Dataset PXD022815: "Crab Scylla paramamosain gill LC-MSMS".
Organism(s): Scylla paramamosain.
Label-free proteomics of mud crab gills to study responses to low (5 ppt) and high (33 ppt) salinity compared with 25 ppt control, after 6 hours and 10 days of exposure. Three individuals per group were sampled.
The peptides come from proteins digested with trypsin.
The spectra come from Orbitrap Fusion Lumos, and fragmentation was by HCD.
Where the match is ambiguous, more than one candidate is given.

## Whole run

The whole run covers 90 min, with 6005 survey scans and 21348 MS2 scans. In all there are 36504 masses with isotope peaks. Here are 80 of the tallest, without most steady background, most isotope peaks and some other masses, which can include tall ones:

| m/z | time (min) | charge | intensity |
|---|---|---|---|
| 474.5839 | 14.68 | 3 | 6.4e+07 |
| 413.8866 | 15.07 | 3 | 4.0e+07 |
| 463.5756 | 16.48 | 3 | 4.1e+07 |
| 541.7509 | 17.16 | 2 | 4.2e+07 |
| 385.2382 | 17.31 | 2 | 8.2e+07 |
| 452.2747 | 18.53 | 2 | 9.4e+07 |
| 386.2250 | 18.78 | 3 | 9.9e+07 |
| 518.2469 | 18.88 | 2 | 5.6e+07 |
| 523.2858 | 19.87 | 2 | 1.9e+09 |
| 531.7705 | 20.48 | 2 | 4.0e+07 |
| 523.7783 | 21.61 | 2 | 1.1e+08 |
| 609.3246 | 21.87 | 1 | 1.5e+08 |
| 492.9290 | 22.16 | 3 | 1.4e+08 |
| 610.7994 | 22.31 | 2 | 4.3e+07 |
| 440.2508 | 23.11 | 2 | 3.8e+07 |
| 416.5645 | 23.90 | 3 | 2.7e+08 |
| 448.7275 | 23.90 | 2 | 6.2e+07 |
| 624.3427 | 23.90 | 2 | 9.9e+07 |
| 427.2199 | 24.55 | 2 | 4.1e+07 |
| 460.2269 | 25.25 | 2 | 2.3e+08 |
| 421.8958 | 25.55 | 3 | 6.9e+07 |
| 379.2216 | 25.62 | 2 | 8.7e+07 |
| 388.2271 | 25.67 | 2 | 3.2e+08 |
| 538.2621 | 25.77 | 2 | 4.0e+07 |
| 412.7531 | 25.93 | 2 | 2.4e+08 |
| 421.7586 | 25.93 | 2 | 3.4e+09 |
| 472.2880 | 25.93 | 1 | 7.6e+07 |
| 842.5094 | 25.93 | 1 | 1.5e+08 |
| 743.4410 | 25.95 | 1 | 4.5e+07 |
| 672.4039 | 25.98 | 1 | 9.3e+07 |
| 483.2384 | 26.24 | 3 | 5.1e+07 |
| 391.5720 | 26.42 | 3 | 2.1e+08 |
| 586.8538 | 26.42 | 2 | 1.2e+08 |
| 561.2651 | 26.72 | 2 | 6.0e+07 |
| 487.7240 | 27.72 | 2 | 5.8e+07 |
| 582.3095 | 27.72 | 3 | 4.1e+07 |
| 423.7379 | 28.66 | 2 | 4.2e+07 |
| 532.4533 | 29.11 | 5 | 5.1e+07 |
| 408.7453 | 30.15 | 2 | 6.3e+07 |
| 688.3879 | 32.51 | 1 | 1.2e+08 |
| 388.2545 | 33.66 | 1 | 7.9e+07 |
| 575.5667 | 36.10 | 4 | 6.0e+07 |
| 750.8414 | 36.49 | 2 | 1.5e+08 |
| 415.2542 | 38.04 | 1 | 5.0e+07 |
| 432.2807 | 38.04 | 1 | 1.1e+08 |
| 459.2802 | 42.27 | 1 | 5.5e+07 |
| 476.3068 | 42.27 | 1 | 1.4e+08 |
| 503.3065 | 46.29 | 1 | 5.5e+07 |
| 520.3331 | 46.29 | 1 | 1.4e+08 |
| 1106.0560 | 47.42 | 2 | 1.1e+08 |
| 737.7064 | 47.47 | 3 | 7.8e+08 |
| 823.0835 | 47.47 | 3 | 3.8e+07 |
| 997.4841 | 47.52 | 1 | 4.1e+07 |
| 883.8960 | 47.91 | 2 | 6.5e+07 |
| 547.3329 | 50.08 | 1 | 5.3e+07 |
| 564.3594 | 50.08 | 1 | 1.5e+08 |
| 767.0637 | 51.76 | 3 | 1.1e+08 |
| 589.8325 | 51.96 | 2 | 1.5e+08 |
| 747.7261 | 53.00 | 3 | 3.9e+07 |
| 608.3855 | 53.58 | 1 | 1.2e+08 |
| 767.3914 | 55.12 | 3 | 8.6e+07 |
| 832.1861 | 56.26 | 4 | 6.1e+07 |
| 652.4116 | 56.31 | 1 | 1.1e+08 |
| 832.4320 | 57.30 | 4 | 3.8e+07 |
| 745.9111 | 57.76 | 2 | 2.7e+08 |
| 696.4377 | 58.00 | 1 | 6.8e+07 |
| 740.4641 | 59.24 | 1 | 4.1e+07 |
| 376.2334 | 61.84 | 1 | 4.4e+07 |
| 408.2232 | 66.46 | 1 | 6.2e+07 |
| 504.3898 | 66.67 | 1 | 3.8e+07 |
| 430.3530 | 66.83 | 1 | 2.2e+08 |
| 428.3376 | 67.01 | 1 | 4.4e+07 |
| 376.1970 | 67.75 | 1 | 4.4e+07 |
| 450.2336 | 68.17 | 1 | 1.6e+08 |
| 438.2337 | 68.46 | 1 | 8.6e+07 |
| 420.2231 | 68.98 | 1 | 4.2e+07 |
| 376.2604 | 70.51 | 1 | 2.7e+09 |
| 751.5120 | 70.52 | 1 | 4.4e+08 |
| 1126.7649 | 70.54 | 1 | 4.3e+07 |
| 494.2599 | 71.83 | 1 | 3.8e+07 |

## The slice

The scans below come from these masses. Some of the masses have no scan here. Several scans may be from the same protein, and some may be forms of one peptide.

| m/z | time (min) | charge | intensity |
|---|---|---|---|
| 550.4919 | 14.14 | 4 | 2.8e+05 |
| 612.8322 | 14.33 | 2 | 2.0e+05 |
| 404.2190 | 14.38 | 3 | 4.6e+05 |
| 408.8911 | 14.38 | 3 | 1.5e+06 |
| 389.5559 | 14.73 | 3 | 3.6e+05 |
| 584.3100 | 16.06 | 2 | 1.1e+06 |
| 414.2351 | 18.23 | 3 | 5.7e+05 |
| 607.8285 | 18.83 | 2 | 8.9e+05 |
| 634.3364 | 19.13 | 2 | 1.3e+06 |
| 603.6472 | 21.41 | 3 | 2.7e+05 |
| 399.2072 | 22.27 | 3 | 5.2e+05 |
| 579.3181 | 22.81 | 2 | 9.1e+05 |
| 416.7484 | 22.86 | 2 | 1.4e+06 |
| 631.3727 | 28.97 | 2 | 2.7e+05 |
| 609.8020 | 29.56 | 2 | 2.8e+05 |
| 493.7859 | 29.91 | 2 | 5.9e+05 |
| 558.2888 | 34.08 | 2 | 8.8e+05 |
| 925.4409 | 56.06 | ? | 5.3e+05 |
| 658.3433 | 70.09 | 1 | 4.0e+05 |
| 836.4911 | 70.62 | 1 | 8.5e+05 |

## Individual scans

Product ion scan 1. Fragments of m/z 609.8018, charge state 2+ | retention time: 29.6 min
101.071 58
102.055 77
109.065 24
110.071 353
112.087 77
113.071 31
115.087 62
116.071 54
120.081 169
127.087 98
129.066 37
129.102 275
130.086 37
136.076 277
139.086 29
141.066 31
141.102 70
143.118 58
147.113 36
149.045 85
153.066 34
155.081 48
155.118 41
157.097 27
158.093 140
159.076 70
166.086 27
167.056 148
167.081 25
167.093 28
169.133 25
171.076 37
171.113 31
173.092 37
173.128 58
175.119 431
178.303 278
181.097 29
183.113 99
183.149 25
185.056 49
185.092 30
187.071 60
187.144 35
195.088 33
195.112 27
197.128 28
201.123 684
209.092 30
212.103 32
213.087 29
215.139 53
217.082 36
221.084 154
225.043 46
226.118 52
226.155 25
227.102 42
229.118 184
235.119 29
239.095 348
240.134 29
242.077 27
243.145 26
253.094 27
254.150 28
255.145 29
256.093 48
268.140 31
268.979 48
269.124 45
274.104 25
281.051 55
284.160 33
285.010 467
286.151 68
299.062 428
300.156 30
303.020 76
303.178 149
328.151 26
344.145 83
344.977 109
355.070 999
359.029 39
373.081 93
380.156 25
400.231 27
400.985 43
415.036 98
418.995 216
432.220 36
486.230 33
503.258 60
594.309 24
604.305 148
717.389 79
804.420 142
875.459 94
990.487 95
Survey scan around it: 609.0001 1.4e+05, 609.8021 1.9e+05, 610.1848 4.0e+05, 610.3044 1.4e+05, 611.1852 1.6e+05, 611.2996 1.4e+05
Fragment annotation:
mz,ion
101.071,imm. Q
102.055,imm. E
112.087,imm. R-NH3
158.093,y1-NH3+
175.119,y1+
201.123,a2+
229.118,b2+
256.093,internal DAS-H2O
274.104,internal DAS
286.151,y2-NH3+
300.156,internal LDA
303.178,y2+
344.145,b3+
432.220,y3+
486.230,y4-NH3+
503.258,y4+
604.305,y5+
717.389,y6+
804.420,y7+
875.459,y8+
990.487,y9+
Candidate: DLDASLTAEQR
Est. probability: 99%

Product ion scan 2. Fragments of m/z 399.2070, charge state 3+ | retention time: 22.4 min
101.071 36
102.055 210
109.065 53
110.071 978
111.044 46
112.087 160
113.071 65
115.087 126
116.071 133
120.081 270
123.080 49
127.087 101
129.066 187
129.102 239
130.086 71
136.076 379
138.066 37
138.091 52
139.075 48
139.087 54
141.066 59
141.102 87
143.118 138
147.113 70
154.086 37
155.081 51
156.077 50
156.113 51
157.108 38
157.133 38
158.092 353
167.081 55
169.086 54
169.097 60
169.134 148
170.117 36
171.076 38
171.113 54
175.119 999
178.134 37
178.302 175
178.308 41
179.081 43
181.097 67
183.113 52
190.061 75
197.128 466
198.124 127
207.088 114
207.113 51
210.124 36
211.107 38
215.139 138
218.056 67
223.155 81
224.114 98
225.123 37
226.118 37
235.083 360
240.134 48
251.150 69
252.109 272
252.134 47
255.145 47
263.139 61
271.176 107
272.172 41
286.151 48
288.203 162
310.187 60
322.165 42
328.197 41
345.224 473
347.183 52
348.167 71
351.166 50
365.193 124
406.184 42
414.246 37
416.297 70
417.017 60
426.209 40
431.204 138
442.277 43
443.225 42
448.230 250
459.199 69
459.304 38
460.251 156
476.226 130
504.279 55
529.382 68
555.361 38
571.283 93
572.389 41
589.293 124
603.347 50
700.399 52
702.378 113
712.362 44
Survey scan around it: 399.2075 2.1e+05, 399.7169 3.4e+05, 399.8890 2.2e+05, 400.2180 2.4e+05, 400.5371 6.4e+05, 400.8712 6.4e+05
Fragment annotation:
mz,ion
102.055,a1+
110.071,imm. H
112.087,imm. R-NH3
157.108,y1-H2O+
158.092,y1-NH3+
175.119,y1+
215.139,a2+
225.123,b2-H2O+
271.176,y2-NH3+
288.203,y2+
328.197,y3-NH3+
345.224,y3+
365.193,internal INH
443.225,y4-NH3+
460.251,y4+
476.226,b4-H2O+
571.283,y5-H2O+
589.293,y5+
702.378,y6+
Candidate: EINHLEDGLR
Est. probability: 99%

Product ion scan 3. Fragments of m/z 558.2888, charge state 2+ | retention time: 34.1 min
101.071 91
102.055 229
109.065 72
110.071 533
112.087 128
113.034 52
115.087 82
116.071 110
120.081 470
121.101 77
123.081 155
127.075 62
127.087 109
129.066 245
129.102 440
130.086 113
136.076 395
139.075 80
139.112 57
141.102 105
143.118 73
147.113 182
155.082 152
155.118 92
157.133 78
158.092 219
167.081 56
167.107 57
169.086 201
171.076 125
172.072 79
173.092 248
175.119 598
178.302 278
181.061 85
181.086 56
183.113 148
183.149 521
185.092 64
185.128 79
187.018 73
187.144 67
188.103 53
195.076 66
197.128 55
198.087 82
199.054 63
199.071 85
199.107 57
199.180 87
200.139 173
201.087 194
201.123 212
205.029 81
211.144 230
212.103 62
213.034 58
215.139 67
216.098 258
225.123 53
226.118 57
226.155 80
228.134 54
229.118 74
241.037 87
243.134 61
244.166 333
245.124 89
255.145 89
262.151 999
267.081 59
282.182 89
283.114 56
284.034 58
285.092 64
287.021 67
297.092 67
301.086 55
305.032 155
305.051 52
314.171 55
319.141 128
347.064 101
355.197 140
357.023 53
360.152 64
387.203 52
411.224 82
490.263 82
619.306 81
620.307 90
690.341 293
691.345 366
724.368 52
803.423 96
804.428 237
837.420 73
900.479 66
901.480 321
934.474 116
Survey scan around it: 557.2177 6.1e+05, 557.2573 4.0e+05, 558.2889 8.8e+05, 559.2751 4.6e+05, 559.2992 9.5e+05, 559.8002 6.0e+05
Fragment annotation:
mz,ion
102.055,imm. E
112.087,imm. R-NH3
158.092,y1-NH3+
175.119,y1+
188.103,a2+
198.087,b2-H2O+
199.071,b2-NH3+
216.098,b2+
245.124,y2-NH3+
262.151,y2+
282.182,internal PLA
314.171,internal LAE
360.152,y3-NH3+
411.224,internal PLAE
490.263,y4+
619.306,y5+
690.341,y6+
803.423,y7+
900.479,y8+
Candidate: TNPLAEIDSR
Est. probability: 99%

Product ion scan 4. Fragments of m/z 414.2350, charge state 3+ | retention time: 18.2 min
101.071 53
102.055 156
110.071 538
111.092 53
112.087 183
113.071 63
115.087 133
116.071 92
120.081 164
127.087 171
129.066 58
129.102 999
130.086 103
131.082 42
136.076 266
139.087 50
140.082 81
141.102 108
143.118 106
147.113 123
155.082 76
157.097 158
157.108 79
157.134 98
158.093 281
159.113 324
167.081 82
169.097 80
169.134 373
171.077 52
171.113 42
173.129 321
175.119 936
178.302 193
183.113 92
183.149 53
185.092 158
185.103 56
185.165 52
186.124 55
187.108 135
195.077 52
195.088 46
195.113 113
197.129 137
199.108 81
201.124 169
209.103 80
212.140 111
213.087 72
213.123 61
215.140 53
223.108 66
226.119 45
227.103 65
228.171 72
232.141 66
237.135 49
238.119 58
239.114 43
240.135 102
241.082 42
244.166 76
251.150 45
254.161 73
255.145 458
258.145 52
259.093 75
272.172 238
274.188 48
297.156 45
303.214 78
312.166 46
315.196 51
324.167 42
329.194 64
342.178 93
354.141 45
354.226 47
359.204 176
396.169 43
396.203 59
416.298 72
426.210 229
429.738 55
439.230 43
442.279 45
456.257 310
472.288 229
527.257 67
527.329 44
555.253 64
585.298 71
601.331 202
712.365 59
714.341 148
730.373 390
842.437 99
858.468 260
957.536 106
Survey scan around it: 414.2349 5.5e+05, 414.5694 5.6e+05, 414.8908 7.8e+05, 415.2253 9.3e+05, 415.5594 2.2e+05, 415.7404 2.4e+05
Fragment annotation:
mz,ion
102.055,imm. E
112.087,imm. R-NH3
157.108,y1-H2O+
158.093,y1-NH3+
159.113,a2+
169.097,b2-H2O+
175.119,y1+
187.108,b2+
254.161,y2-H2O+
255.145,y2-NH3+
272.172,y2+
342.178,y3-NH3+
359.204,y3+
429.738,y7++
472.288,y4+
601.331,y5+
712.365,y6-H2O+
730.373,y6+
858.468,y7+
957.536,y8+
Candidate: VSPVKEELSPR
Est. probability: 99%

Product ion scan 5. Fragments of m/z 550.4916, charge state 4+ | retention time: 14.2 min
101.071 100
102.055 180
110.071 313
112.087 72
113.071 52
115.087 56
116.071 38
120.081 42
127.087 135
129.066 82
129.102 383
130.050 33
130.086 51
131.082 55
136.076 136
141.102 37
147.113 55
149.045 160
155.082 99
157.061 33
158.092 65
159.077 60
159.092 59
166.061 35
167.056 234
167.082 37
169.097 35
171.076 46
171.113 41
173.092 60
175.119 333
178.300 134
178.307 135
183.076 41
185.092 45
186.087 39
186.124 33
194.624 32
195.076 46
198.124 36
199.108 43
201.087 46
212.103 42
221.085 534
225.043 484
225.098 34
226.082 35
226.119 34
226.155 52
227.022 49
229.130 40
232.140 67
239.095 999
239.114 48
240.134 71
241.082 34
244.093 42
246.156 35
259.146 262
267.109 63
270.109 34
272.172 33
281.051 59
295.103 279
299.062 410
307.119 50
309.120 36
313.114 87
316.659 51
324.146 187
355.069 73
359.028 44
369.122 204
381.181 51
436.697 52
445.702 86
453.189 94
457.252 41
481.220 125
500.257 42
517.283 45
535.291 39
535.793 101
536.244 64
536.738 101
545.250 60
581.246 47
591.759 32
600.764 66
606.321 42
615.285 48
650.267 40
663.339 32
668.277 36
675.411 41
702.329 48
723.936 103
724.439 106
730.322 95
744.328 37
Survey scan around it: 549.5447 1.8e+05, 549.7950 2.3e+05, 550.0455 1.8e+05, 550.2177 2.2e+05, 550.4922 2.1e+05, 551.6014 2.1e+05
Fragment annotation:
mz,ion
101.071,imm. Q
102.055,imm. E
110.071,imm. H
112.087,imm. R-NH3
130.086,y3+++
158.092,y1-NH3+
159.092,imm. W
175.119,y1+
194.624,y3++
232.140,y2+
259.146,y4++
316.659,y5++
324.146,b2+
381.181,y6++
436.697,y7-H2O++
445.702,y7++
453.189,b3+
481.220,y8++
500.257,y4-NH3+
517.283,y4+
536.244,y9-H2O++
536.738,y9-NH3++
545.250,y9++
581.246,b4+
600.764,y10-NH3++
615.285,y5-NH3+
650.267,b5-H2O+
668.277,b5+
744.328,y6-NH3+
Candidate: WHEQSANEQQAEEDERGR
Est. probability: 99%

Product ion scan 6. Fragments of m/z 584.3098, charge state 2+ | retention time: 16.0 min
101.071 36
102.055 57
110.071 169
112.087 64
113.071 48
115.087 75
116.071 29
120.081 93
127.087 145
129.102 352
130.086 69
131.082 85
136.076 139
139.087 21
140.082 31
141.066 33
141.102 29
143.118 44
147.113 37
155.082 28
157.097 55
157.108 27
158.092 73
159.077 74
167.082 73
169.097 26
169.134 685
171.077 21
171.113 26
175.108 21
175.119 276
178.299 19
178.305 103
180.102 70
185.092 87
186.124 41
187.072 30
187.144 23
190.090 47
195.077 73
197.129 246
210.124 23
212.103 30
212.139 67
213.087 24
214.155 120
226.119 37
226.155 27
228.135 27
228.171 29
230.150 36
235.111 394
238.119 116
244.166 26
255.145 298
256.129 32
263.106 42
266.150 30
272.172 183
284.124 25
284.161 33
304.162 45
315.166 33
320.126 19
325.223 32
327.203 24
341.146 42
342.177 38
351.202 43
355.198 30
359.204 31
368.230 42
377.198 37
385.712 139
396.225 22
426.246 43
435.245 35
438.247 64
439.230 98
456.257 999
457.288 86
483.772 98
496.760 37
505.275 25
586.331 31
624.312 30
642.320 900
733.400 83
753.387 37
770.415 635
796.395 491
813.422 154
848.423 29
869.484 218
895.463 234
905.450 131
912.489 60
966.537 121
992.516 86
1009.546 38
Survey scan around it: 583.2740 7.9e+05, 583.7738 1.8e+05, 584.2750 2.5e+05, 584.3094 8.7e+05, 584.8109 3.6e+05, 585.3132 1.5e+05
Fragment annotation:
mz,ion
102.055,imm. E
112.087,imm. R-NH3
131.082,a2+
141.066,b2-H2O+
157.097,internal SP-CO
157.108,y1-H2O+
158.092,y1-NH3+
159.077,b2+
167.082,internal SP-H2O
169.134,internal PV-CO
175.119,y1+
185.092,internal SP
187.072,internal GE
197.129,internal PV
228.135,a3+
238.119,b3-H2O+
255.145,y2-NH3+
256.129,b3+
266.150,internal SPV-H2O
272.172,y2+
284.124,internal GEP
284.161,internal SPV
327.203,a4+
342.177,y3-NH3+
355.198,b4+
359.204,y3+
368.230,internal PVK[Carbamyl]
438.247,y4-H2O+
439.230,y4-NH3+
456.257,y4+
496.760,y9-NH3++
505.275,y9++
624.312,y6-H2O+
642.320,y6+
796.395,y7-NH3+
813.422,y7+
895.463,y8-NH3+
912.489,y8+
992.516,y9-NH3+
1009.546,y9+
Candidate: ASPVK[Carbamyl]GEPSPR
Est. probability: 75%
Other possibilities: anything else [25%]

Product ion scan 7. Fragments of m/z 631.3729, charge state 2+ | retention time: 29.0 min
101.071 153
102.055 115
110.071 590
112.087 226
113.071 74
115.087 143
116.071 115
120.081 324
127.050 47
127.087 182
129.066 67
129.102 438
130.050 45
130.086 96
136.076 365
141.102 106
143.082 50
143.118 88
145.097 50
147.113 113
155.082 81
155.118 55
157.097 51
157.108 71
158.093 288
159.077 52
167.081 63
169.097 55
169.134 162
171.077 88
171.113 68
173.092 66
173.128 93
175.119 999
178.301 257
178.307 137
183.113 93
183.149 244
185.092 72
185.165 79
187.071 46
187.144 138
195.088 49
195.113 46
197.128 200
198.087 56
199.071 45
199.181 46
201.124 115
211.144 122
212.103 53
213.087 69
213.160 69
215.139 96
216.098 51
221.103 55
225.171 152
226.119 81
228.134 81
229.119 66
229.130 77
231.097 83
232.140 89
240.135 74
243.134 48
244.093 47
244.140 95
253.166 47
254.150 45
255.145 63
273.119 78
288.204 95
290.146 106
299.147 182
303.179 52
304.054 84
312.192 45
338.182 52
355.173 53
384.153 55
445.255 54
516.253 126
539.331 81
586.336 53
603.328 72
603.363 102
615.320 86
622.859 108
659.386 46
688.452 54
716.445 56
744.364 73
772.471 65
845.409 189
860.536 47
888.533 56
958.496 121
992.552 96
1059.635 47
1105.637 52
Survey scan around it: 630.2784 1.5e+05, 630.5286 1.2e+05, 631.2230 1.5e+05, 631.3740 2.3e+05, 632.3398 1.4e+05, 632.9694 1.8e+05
Fragment annotation:
mz,ion
101.071,imm. Q
112.087,imm. R-NH3
136.076,imm. Y
157.108,y1-H2O+
158.093,y1-NH3+
175.119,y1+
229.130,y2-NH3+
253.166,b2-NH3+
445.255,y4+
586.336,b5-NH3+
603.363,b5+
622.859,prec-NH3++
659.386,y6+
688.452,a6+
716.445,b6+
772.471,y7+
860.536,a8+
888.533,b8+
992.552,y9+
1105.637,y10+
Candidate: RLGYLLTAQAR
Est. probability: 99%

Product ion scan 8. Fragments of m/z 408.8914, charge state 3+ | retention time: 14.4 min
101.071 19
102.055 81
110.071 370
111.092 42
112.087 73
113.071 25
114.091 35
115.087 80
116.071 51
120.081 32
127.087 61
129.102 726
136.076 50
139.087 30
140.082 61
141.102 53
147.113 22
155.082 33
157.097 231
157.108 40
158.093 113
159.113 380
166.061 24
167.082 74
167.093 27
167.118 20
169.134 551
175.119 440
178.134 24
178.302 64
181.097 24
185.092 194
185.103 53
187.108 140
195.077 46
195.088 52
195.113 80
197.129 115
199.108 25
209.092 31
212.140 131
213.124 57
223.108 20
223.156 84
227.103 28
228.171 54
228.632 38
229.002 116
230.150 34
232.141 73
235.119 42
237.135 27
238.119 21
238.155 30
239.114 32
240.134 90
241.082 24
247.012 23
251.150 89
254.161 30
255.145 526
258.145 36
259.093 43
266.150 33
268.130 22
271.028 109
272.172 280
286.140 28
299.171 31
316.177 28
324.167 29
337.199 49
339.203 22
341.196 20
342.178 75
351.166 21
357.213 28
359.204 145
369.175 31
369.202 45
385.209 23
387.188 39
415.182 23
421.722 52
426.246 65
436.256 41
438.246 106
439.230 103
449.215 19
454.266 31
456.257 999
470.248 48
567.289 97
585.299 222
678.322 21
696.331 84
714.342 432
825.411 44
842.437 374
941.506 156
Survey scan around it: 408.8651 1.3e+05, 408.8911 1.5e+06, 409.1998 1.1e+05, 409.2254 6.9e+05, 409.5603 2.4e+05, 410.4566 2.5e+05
Fragment annotation:
mz,ion
102.055,imm. E
112.087,imm. R-NH3
157.097,internal SP-CO
157.108,y1-H2O+
158.093,y1-NH3+
159.113,a2+
167.082,internal SP-H2O
169.134,internal PV-CO
175.119,y1+
185.092,internal SP
187.108,b2+
197.129,internal PV
199.108,internal EP-CO
209.092,internal EP-H2O
227.103,internal EP
228.171,internal VK
228.632,y4++
230.150,internal KE-CO
240.134,internal KE-H2O
241.082,internal EE-H2O
254.161,y2-H2O+
255.145,y2-NH3+
258.145,internal KE
259.093,internal EE
266.150,b3-H2O+
272.172,y2+
339.203,internal VKE-H2O
341.196,y3-H2O+
342.178,y3-NH3+
357.213,internal VKE
359.204,y3+
369.175,internal KEE-H2O
385.209,b7++
387.188,internal KEE
421.722,y7++
438.246,y4-H2O+
439.230,y4-NH3+
454.266,internal PVKE
456.257,y4+
567.289,y5-H2O+
585.299,y5+
696.331,y6-H2O+
714.342,y6+
825.411,y7-NH3+
842.437,y7+
941.506,y8+
Candidate: VSPVKEEPSPR
Est. probability: 99%

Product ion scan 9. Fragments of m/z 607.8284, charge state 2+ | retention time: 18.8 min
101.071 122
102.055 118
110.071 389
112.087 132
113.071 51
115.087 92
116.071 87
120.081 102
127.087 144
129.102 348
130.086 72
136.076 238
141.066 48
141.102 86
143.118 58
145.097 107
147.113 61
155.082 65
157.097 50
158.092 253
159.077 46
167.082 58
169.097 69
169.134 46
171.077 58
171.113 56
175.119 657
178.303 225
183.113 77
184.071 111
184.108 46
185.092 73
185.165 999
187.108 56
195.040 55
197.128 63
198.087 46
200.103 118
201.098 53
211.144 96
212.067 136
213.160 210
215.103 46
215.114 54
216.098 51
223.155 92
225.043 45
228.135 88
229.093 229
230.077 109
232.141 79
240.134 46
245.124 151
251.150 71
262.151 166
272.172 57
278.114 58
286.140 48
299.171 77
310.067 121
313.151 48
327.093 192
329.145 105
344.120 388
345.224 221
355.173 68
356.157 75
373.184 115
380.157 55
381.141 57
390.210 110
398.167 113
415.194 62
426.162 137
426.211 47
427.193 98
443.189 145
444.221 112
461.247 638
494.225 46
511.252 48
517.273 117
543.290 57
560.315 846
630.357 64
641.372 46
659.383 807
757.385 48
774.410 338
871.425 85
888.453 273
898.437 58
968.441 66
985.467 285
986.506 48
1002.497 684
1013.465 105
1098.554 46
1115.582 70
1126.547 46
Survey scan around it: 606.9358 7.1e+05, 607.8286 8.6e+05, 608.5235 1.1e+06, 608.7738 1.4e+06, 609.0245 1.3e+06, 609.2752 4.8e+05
Fragment annotation:
mz,ion
101.071,imm. Q
112.087,imm. R-NH3
143.118,internal VA-CO
158.092,y1-NH3+
171.113,internal VA
175.119,y1+
185.165,a2+
187.108,internal DV-CO
198.087,internal QS-H2O
200.103,internal AQ
201.098,internal NN-CO
213.160,b2+
215.103,internal DV
216.098,internal QS
228.135,internal IN
229.093,internal NN
230.077,internal ND
245.124,y2-NH3+
262.151,y2+
299.171,internal VAQ
329.145,internal NDV
344.120,internal NND
373.184,y3-NH3+
390.210,y3+
443.189,internal NNDV
444.221,y4-NH3+
461.247,y4+
543.290,y5-NH3+
560.315,y5+
641.372,y6-H2O+
659.383,y6+
757.385,y7-NH3+
774.410,y7+
871.425,y8-NH3+
888.453,y8+
985.467,y9-NH3+
1002.497,y9+
1098.554,y10-NH3+
1115.582,y10+
Candidate: VINNDVVAQSR
Est. probability: 99%

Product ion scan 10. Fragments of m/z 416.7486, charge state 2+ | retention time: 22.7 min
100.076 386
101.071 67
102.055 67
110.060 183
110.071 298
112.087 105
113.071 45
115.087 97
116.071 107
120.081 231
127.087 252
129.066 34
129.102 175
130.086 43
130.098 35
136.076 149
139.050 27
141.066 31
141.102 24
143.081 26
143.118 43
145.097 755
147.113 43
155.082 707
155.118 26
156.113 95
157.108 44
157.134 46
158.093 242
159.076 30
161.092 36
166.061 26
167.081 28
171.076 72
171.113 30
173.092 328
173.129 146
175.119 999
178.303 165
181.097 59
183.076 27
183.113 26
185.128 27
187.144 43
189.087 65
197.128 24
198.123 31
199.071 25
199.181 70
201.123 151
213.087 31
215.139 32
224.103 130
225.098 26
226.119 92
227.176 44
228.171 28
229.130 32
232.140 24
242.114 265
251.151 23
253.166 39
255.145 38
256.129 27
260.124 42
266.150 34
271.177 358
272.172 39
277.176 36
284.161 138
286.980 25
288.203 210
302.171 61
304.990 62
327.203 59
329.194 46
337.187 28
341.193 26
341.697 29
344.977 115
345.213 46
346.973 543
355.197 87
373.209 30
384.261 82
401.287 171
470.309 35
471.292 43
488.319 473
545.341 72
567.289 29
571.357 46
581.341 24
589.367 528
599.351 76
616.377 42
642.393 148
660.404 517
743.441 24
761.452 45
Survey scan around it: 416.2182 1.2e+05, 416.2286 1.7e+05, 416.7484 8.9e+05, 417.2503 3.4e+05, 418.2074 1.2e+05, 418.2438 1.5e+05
Fragment annotation:
mz,ion
112.087,imm. R-NH3
145.097,a2+
155.082,b2-H2O+
157.108,y1-H2O+
158.093,y1-NH3+
161.092,internal TS-CO
171.076,internal TS-H2O
173.092,b2+
173.129,internal SL-CO
175.119,y1+
183.113,internal SL-H2O
189.087,internal TS
199.181,internal LL-CO
201.123,internal SL
226.119,b3-H2O+
227.176,internal LL
242.114,internal ATS-H2O
260.124,internal ATS
271.177,y2-NH3+
284.161,internal TSL-H2O
288.203,y2+
302.171,internal TSL
373.209,internal ATSL
384.261,y3-NH3+
401.287,y3+
470.309,y4-H2O+
471.292,y4-NH3+
488.319,y4+
571.357,y5-H2O+
589.367,y5+
642.393,y6-H2O+
660.404,y6+
743.441,y7-H2O+
761.452,y7+
Candidate: ATATSLLR
Est. probability: 99%

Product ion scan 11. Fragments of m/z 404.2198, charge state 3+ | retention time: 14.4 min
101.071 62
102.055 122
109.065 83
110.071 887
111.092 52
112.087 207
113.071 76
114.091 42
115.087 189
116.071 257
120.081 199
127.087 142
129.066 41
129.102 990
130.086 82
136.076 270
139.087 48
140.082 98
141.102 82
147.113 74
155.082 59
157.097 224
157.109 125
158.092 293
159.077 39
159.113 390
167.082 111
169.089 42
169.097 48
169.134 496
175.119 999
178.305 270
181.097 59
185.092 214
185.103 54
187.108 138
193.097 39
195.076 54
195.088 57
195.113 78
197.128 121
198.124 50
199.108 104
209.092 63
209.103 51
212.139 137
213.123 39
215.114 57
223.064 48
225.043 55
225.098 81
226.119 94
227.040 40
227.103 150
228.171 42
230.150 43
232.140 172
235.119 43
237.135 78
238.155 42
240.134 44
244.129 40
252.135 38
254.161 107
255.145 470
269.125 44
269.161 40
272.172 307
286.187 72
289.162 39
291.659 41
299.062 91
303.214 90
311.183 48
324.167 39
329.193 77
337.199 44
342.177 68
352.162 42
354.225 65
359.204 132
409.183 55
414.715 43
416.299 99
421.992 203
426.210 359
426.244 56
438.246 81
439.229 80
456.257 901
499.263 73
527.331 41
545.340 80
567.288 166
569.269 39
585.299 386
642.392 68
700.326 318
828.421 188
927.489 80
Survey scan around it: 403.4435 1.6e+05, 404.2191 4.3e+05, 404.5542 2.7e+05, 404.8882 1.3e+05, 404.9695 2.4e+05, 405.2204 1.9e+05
Fragment annotation:
mz,ion
102.055,imm. E
112.087,imm. R-NH3
157.109,y1-H2O+
158.092,y1-NH3+
159.113,a2+
169.097,b2-H2O+
175.119,y1+
187.108,b2+
254.161,y2-H2O+
255.145,y2-NH3+
272.172,y2+
342.177,y3-NH3+
359.204,y3+
414.715,y7++
438.246,y4-H2O+
439.229,y4-NH3+
456.257,y4+
567.288,y5-H2O+
585.299,y5+
700.326,y6+
828.421,y7+
927.489,y8+
Candidate: VSPVKDEPSPR
Est. probability: 99%

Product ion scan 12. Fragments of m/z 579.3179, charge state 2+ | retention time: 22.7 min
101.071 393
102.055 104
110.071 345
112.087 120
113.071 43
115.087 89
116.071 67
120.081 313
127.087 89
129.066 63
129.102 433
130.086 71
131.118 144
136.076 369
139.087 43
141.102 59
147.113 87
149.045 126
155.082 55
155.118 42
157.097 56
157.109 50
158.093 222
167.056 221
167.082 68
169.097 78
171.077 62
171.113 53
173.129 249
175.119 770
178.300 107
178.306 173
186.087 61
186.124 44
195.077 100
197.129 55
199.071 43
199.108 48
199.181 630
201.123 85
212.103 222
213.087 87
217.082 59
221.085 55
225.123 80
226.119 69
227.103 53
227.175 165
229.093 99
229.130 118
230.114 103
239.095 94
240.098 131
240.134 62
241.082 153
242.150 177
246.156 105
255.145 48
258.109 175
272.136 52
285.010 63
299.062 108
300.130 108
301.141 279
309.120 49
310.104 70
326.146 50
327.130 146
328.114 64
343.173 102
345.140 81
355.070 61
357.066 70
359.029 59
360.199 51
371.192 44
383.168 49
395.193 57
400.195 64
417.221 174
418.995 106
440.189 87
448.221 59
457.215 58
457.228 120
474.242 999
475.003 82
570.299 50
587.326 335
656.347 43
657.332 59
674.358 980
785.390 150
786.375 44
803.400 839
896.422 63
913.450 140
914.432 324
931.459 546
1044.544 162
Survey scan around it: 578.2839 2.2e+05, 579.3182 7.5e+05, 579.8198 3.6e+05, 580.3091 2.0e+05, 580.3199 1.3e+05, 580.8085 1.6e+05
Fragment annotation:
mz,ion
101.071,imm. Q
102.055,imm. E
112.087,imm. R-NH3
157.109,y1-H2O+
158.093,y1-NH3+
171.113,internal LG
173.129,internal SL-CO
175.119,y1+
186.087,internal NA
199.071,internal ES-H2O
199.181,a2+
201.123,internal SL
217.082,internal ES
227.175,b2+
229.093,internal GGN
229.130,y2-NH3+
230.114,internal QE-CO
240.098,internal QE-H2O
242.150,internal LQ
246.156,y2+
258.109,internal QE
300.130,internal GGNA
327.130,internal QES-H2O
343.173,y3-NH3+
345.140,internal QES
360.199,y3+
371.192,internal LQE
400.195,y4-NH3+
417.221,y4+
457.215,y5-NH3+
457.228,y9-H2O++
474.242,y5+
570.299,y6-NH3+
587.326,y6+
656.347,y7-H2O+
657.332,y7-NH3+
674.358,y7+
785.390,y8-H2O+
786.375,y8-NH3+
803.400,y8+
913.450,y9-H2O+
914.432,y9-NH3+
931.459,y9+
1044.544,y10+
Candidate: ILQESLGGNAR
Est. probability: 99%

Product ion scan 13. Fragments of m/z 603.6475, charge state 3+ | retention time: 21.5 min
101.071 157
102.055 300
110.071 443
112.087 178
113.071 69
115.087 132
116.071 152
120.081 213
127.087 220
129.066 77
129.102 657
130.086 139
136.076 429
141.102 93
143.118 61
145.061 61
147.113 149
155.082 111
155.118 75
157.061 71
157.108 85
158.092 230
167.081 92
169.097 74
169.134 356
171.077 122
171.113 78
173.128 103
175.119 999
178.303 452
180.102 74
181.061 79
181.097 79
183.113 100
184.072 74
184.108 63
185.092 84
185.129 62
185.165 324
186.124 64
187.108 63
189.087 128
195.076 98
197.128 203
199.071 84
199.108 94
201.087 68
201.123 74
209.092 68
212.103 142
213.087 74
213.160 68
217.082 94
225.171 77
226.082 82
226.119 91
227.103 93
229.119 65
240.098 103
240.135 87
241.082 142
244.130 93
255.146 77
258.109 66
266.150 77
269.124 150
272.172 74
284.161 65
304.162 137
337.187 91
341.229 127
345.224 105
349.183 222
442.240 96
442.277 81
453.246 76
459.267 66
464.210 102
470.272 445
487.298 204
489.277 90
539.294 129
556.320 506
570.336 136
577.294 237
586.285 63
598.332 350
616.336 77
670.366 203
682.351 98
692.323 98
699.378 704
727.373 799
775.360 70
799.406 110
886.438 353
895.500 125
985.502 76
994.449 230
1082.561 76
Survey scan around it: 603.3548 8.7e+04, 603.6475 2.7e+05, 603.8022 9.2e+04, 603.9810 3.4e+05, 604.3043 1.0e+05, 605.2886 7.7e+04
Fragment annotation:
mz,ion
101.071,imm. Q
102.055,imm. E
112.087,imm. R-NH3
127.087,b2-NH3++
157.108,y1-H2O+
158.092,y1-NH3+
175.119,y1+
266.150,internal PVS-H2O
269.124,internal PNG
284.161,internal PVS
341.229,b3+
345.224,y3+
442.240,y4-NH3+
442.277,a4+
453.246,b4-NH3+
459.267,y4+
470.272,b4+
539.294,y5-NH3+
556.320,y5+
570.336,a5+
598.332,b5+
670.366,y6+
699.378,a6+
727.373,b6+
799.406,y7+
886.438,y8+
985.502,y9+
1082.561,y10+
Candidate: RLAEQEPVSENPNGLR
Est. probability: 99%

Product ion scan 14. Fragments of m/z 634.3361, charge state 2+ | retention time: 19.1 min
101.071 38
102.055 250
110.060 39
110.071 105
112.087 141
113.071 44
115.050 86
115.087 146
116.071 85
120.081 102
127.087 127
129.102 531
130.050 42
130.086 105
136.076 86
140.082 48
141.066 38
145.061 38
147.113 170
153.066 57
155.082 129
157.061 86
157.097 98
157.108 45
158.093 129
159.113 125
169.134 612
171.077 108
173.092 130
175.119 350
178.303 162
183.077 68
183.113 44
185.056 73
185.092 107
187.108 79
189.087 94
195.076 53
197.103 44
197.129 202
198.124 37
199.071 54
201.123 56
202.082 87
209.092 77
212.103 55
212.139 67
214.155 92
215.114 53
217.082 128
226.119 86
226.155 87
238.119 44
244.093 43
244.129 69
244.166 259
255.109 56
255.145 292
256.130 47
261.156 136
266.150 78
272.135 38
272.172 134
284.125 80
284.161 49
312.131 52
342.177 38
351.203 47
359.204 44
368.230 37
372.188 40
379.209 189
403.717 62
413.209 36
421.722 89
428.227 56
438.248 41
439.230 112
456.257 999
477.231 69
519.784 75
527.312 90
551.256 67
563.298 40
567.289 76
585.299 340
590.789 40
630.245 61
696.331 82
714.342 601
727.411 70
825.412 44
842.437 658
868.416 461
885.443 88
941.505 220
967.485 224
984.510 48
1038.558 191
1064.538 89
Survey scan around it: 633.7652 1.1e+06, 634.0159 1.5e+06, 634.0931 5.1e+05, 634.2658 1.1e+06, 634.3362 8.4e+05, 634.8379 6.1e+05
Fragment annotation: -
Candidate: none found

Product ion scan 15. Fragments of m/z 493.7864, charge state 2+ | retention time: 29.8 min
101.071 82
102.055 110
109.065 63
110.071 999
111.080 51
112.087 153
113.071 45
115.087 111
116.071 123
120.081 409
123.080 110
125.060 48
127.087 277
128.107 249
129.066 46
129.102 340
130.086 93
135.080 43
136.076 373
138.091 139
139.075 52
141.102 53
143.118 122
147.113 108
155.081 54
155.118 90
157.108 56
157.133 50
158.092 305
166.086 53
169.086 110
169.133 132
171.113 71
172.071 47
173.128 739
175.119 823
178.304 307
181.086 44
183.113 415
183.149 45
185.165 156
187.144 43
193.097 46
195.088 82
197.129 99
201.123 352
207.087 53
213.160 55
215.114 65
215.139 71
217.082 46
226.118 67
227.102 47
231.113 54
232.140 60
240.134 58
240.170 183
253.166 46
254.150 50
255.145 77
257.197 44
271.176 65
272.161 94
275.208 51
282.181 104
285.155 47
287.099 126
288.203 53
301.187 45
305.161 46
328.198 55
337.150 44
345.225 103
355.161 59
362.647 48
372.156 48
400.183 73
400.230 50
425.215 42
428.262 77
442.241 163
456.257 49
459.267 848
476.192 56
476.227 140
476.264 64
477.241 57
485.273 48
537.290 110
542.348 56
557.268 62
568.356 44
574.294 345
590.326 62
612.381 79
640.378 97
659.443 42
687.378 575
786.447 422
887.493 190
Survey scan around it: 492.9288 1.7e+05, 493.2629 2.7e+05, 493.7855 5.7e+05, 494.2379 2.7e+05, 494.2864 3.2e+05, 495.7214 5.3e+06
Fragment annotation:
mz,ion
112.087,imm. R-NH3
143.118,internal GL-CO
157.108,y1-H2O+
158.092,y1-NH3+
171.113,internal GL
172.071,internal NG
173.128,a2+
175.119,y1+
183.113,b2-H2O+
185.165,internal VL-CO
201.123,b2+
213.160,internal VL
271.176,y2-NH3+
282.181,b3-H2O+
285.155,internal NGL
287.099,internal DNG
288.203,y2+
328.198,y3-NH3+
345.225,y3+
400.183,internal LDNG
442.241,y4-NH3+
459.267,y4+
485.273,prec-NH3++
557.268,y5-NH3+
574.294,y5+
687.378,y6+
786.447,y7+
887.493,y8+
Candidate: VTVLDNGLR
Est. probability: 99%

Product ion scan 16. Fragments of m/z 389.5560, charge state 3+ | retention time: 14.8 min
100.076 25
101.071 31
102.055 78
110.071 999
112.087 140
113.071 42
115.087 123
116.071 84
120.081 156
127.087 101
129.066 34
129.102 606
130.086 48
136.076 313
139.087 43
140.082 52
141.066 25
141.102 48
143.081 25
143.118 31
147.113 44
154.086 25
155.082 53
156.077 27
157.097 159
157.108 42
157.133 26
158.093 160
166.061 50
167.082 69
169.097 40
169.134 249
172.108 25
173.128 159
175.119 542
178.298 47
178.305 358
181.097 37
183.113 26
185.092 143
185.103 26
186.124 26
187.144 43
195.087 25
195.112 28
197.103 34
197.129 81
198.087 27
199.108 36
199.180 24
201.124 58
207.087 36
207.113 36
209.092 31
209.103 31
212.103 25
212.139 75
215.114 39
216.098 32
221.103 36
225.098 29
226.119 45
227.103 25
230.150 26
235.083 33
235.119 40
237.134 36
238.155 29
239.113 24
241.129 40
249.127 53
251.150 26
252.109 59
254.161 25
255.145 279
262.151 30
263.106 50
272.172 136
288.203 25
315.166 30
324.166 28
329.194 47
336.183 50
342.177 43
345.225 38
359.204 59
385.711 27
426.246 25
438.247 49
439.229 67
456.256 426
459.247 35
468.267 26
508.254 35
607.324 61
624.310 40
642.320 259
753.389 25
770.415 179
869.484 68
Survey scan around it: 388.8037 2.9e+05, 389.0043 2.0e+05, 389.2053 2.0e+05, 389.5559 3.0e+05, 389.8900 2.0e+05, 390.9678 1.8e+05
Fragment annotation:
mz,ion
102.055,imm. E
112.087,imm. R-NH3
157.108,y1-H2O+
158.093,y1-NH3+
173.128,a2+
175.119,y1+
183.113,b2-H2O+
201.124,b2+
254.161,y2-H2O+
255.145,y2-NH3+
272.172,y2+
315.166,internal KGE
342.177,y3-NH3+
359.204,y3+
385.711,y7++
438.247,y4-H2O+
439.229,y4-NH3+
456.256,y4+
624.310,y6-H2O+
642.320,y6+
753.389,y7-NH3+
770.415,y7+
869.484,y8+
Candidate: ISPVKGEPSPR
Est. probability: 99%

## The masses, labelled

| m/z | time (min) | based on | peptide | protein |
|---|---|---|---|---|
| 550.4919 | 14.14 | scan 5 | WHEQSANEQQAEEDERGR | Drebrin-like protein (A0AAW0TAA9) |
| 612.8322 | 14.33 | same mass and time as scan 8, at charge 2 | VSPVKEEPSPR | Microtubule-actin cross-linking factor 1 (A0AAW0SK90) |
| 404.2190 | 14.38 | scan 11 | VSPVKDEPSPR | Microtubule-actin cross-linking factor 1 (A0AAW0SK90) |
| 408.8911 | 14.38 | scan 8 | VSPVKEEPSPR | Microtubule-actin cross-linking factor 1 (A0AAW0SK90) |
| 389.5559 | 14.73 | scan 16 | ISPVKGEPSPR | Microtubule-actin cross-linking factor 1 (A0AAW0SK90) |
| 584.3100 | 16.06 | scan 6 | ASPVK[Carbamyl]GEPSPR (uncertain) | Microtubule-actin cross-linking factor 1 (A0AAW0SK90), if the peptide is right |
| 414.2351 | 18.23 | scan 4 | VSPVKEELSPR | Microtubule-actin cross-linking factor 1 (A0AAW0SK90) |
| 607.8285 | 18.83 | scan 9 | VINNDVVAQSR | Microtubule-actin cross-linking factor 1 (A0AAW0SK90) |
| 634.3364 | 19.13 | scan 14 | unassigned | - |
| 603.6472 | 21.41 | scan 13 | RLAEQEPVSENPNGLR | Microtubule-actin cross-linking factor 1 (A0AAW0SK90) |
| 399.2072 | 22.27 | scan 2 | EINHLEDGLR | Microtubule-actin cross-linking factor 1 (A0AAW0SK90) |
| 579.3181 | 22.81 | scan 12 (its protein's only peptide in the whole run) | ILQESLGGNAR | Kinesin-like protein (A0AAW0U9D7) (rests on one peptide) |
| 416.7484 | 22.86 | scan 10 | ATATSLLR | Microtubule-actin cross-linking factor 1 (A0AAW0SK90) |
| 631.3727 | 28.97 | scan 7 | RLGYLLTAQAR | Microtubule-actin cross-linking factor 1 (A0AAW0SK90) |
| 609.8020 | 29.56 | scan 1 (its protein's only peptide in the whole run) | DLDASLTAEQR | Failed axon connections protein (A0AAW0UWF6) (rests on one peptide) |
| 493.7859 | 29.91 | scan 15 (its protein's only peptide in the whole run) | VTVLDNGLR | Mitochondrial-processing peptidase subunit beta (A0AAW0UGF3) (rests on one peptide) |
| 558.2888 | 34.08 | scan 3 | TNPLAEIDSR | Drebrin-like protein (A0AAW0TAA9) |
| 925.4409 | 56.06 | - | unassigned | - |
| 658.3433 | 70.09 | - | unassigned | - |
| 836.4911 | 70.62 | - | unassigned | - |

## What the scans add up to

- Scans 2, 4, 7, 8, 9, 10, 11, 13 and 16: 9 peptides of Microtubule-actin cross-linking factor 1 (O3P69_011965, A0AAW0SK90). These scans cover residues 333-342, 1892-1902, 1949-1959, 1971-1981, 2103-2113, 4344-4354, 4381-4396, 4633-4643 and 4650-4657 of its 4751 residues. Scan 6 may belong here too.
- Scans 3 and 5: 2 peptides of Drebrin-like protein (O3P69_009215, A0AAW0TAA9). These scans cover residues 777-786 and 864-881 of its 1346 residues.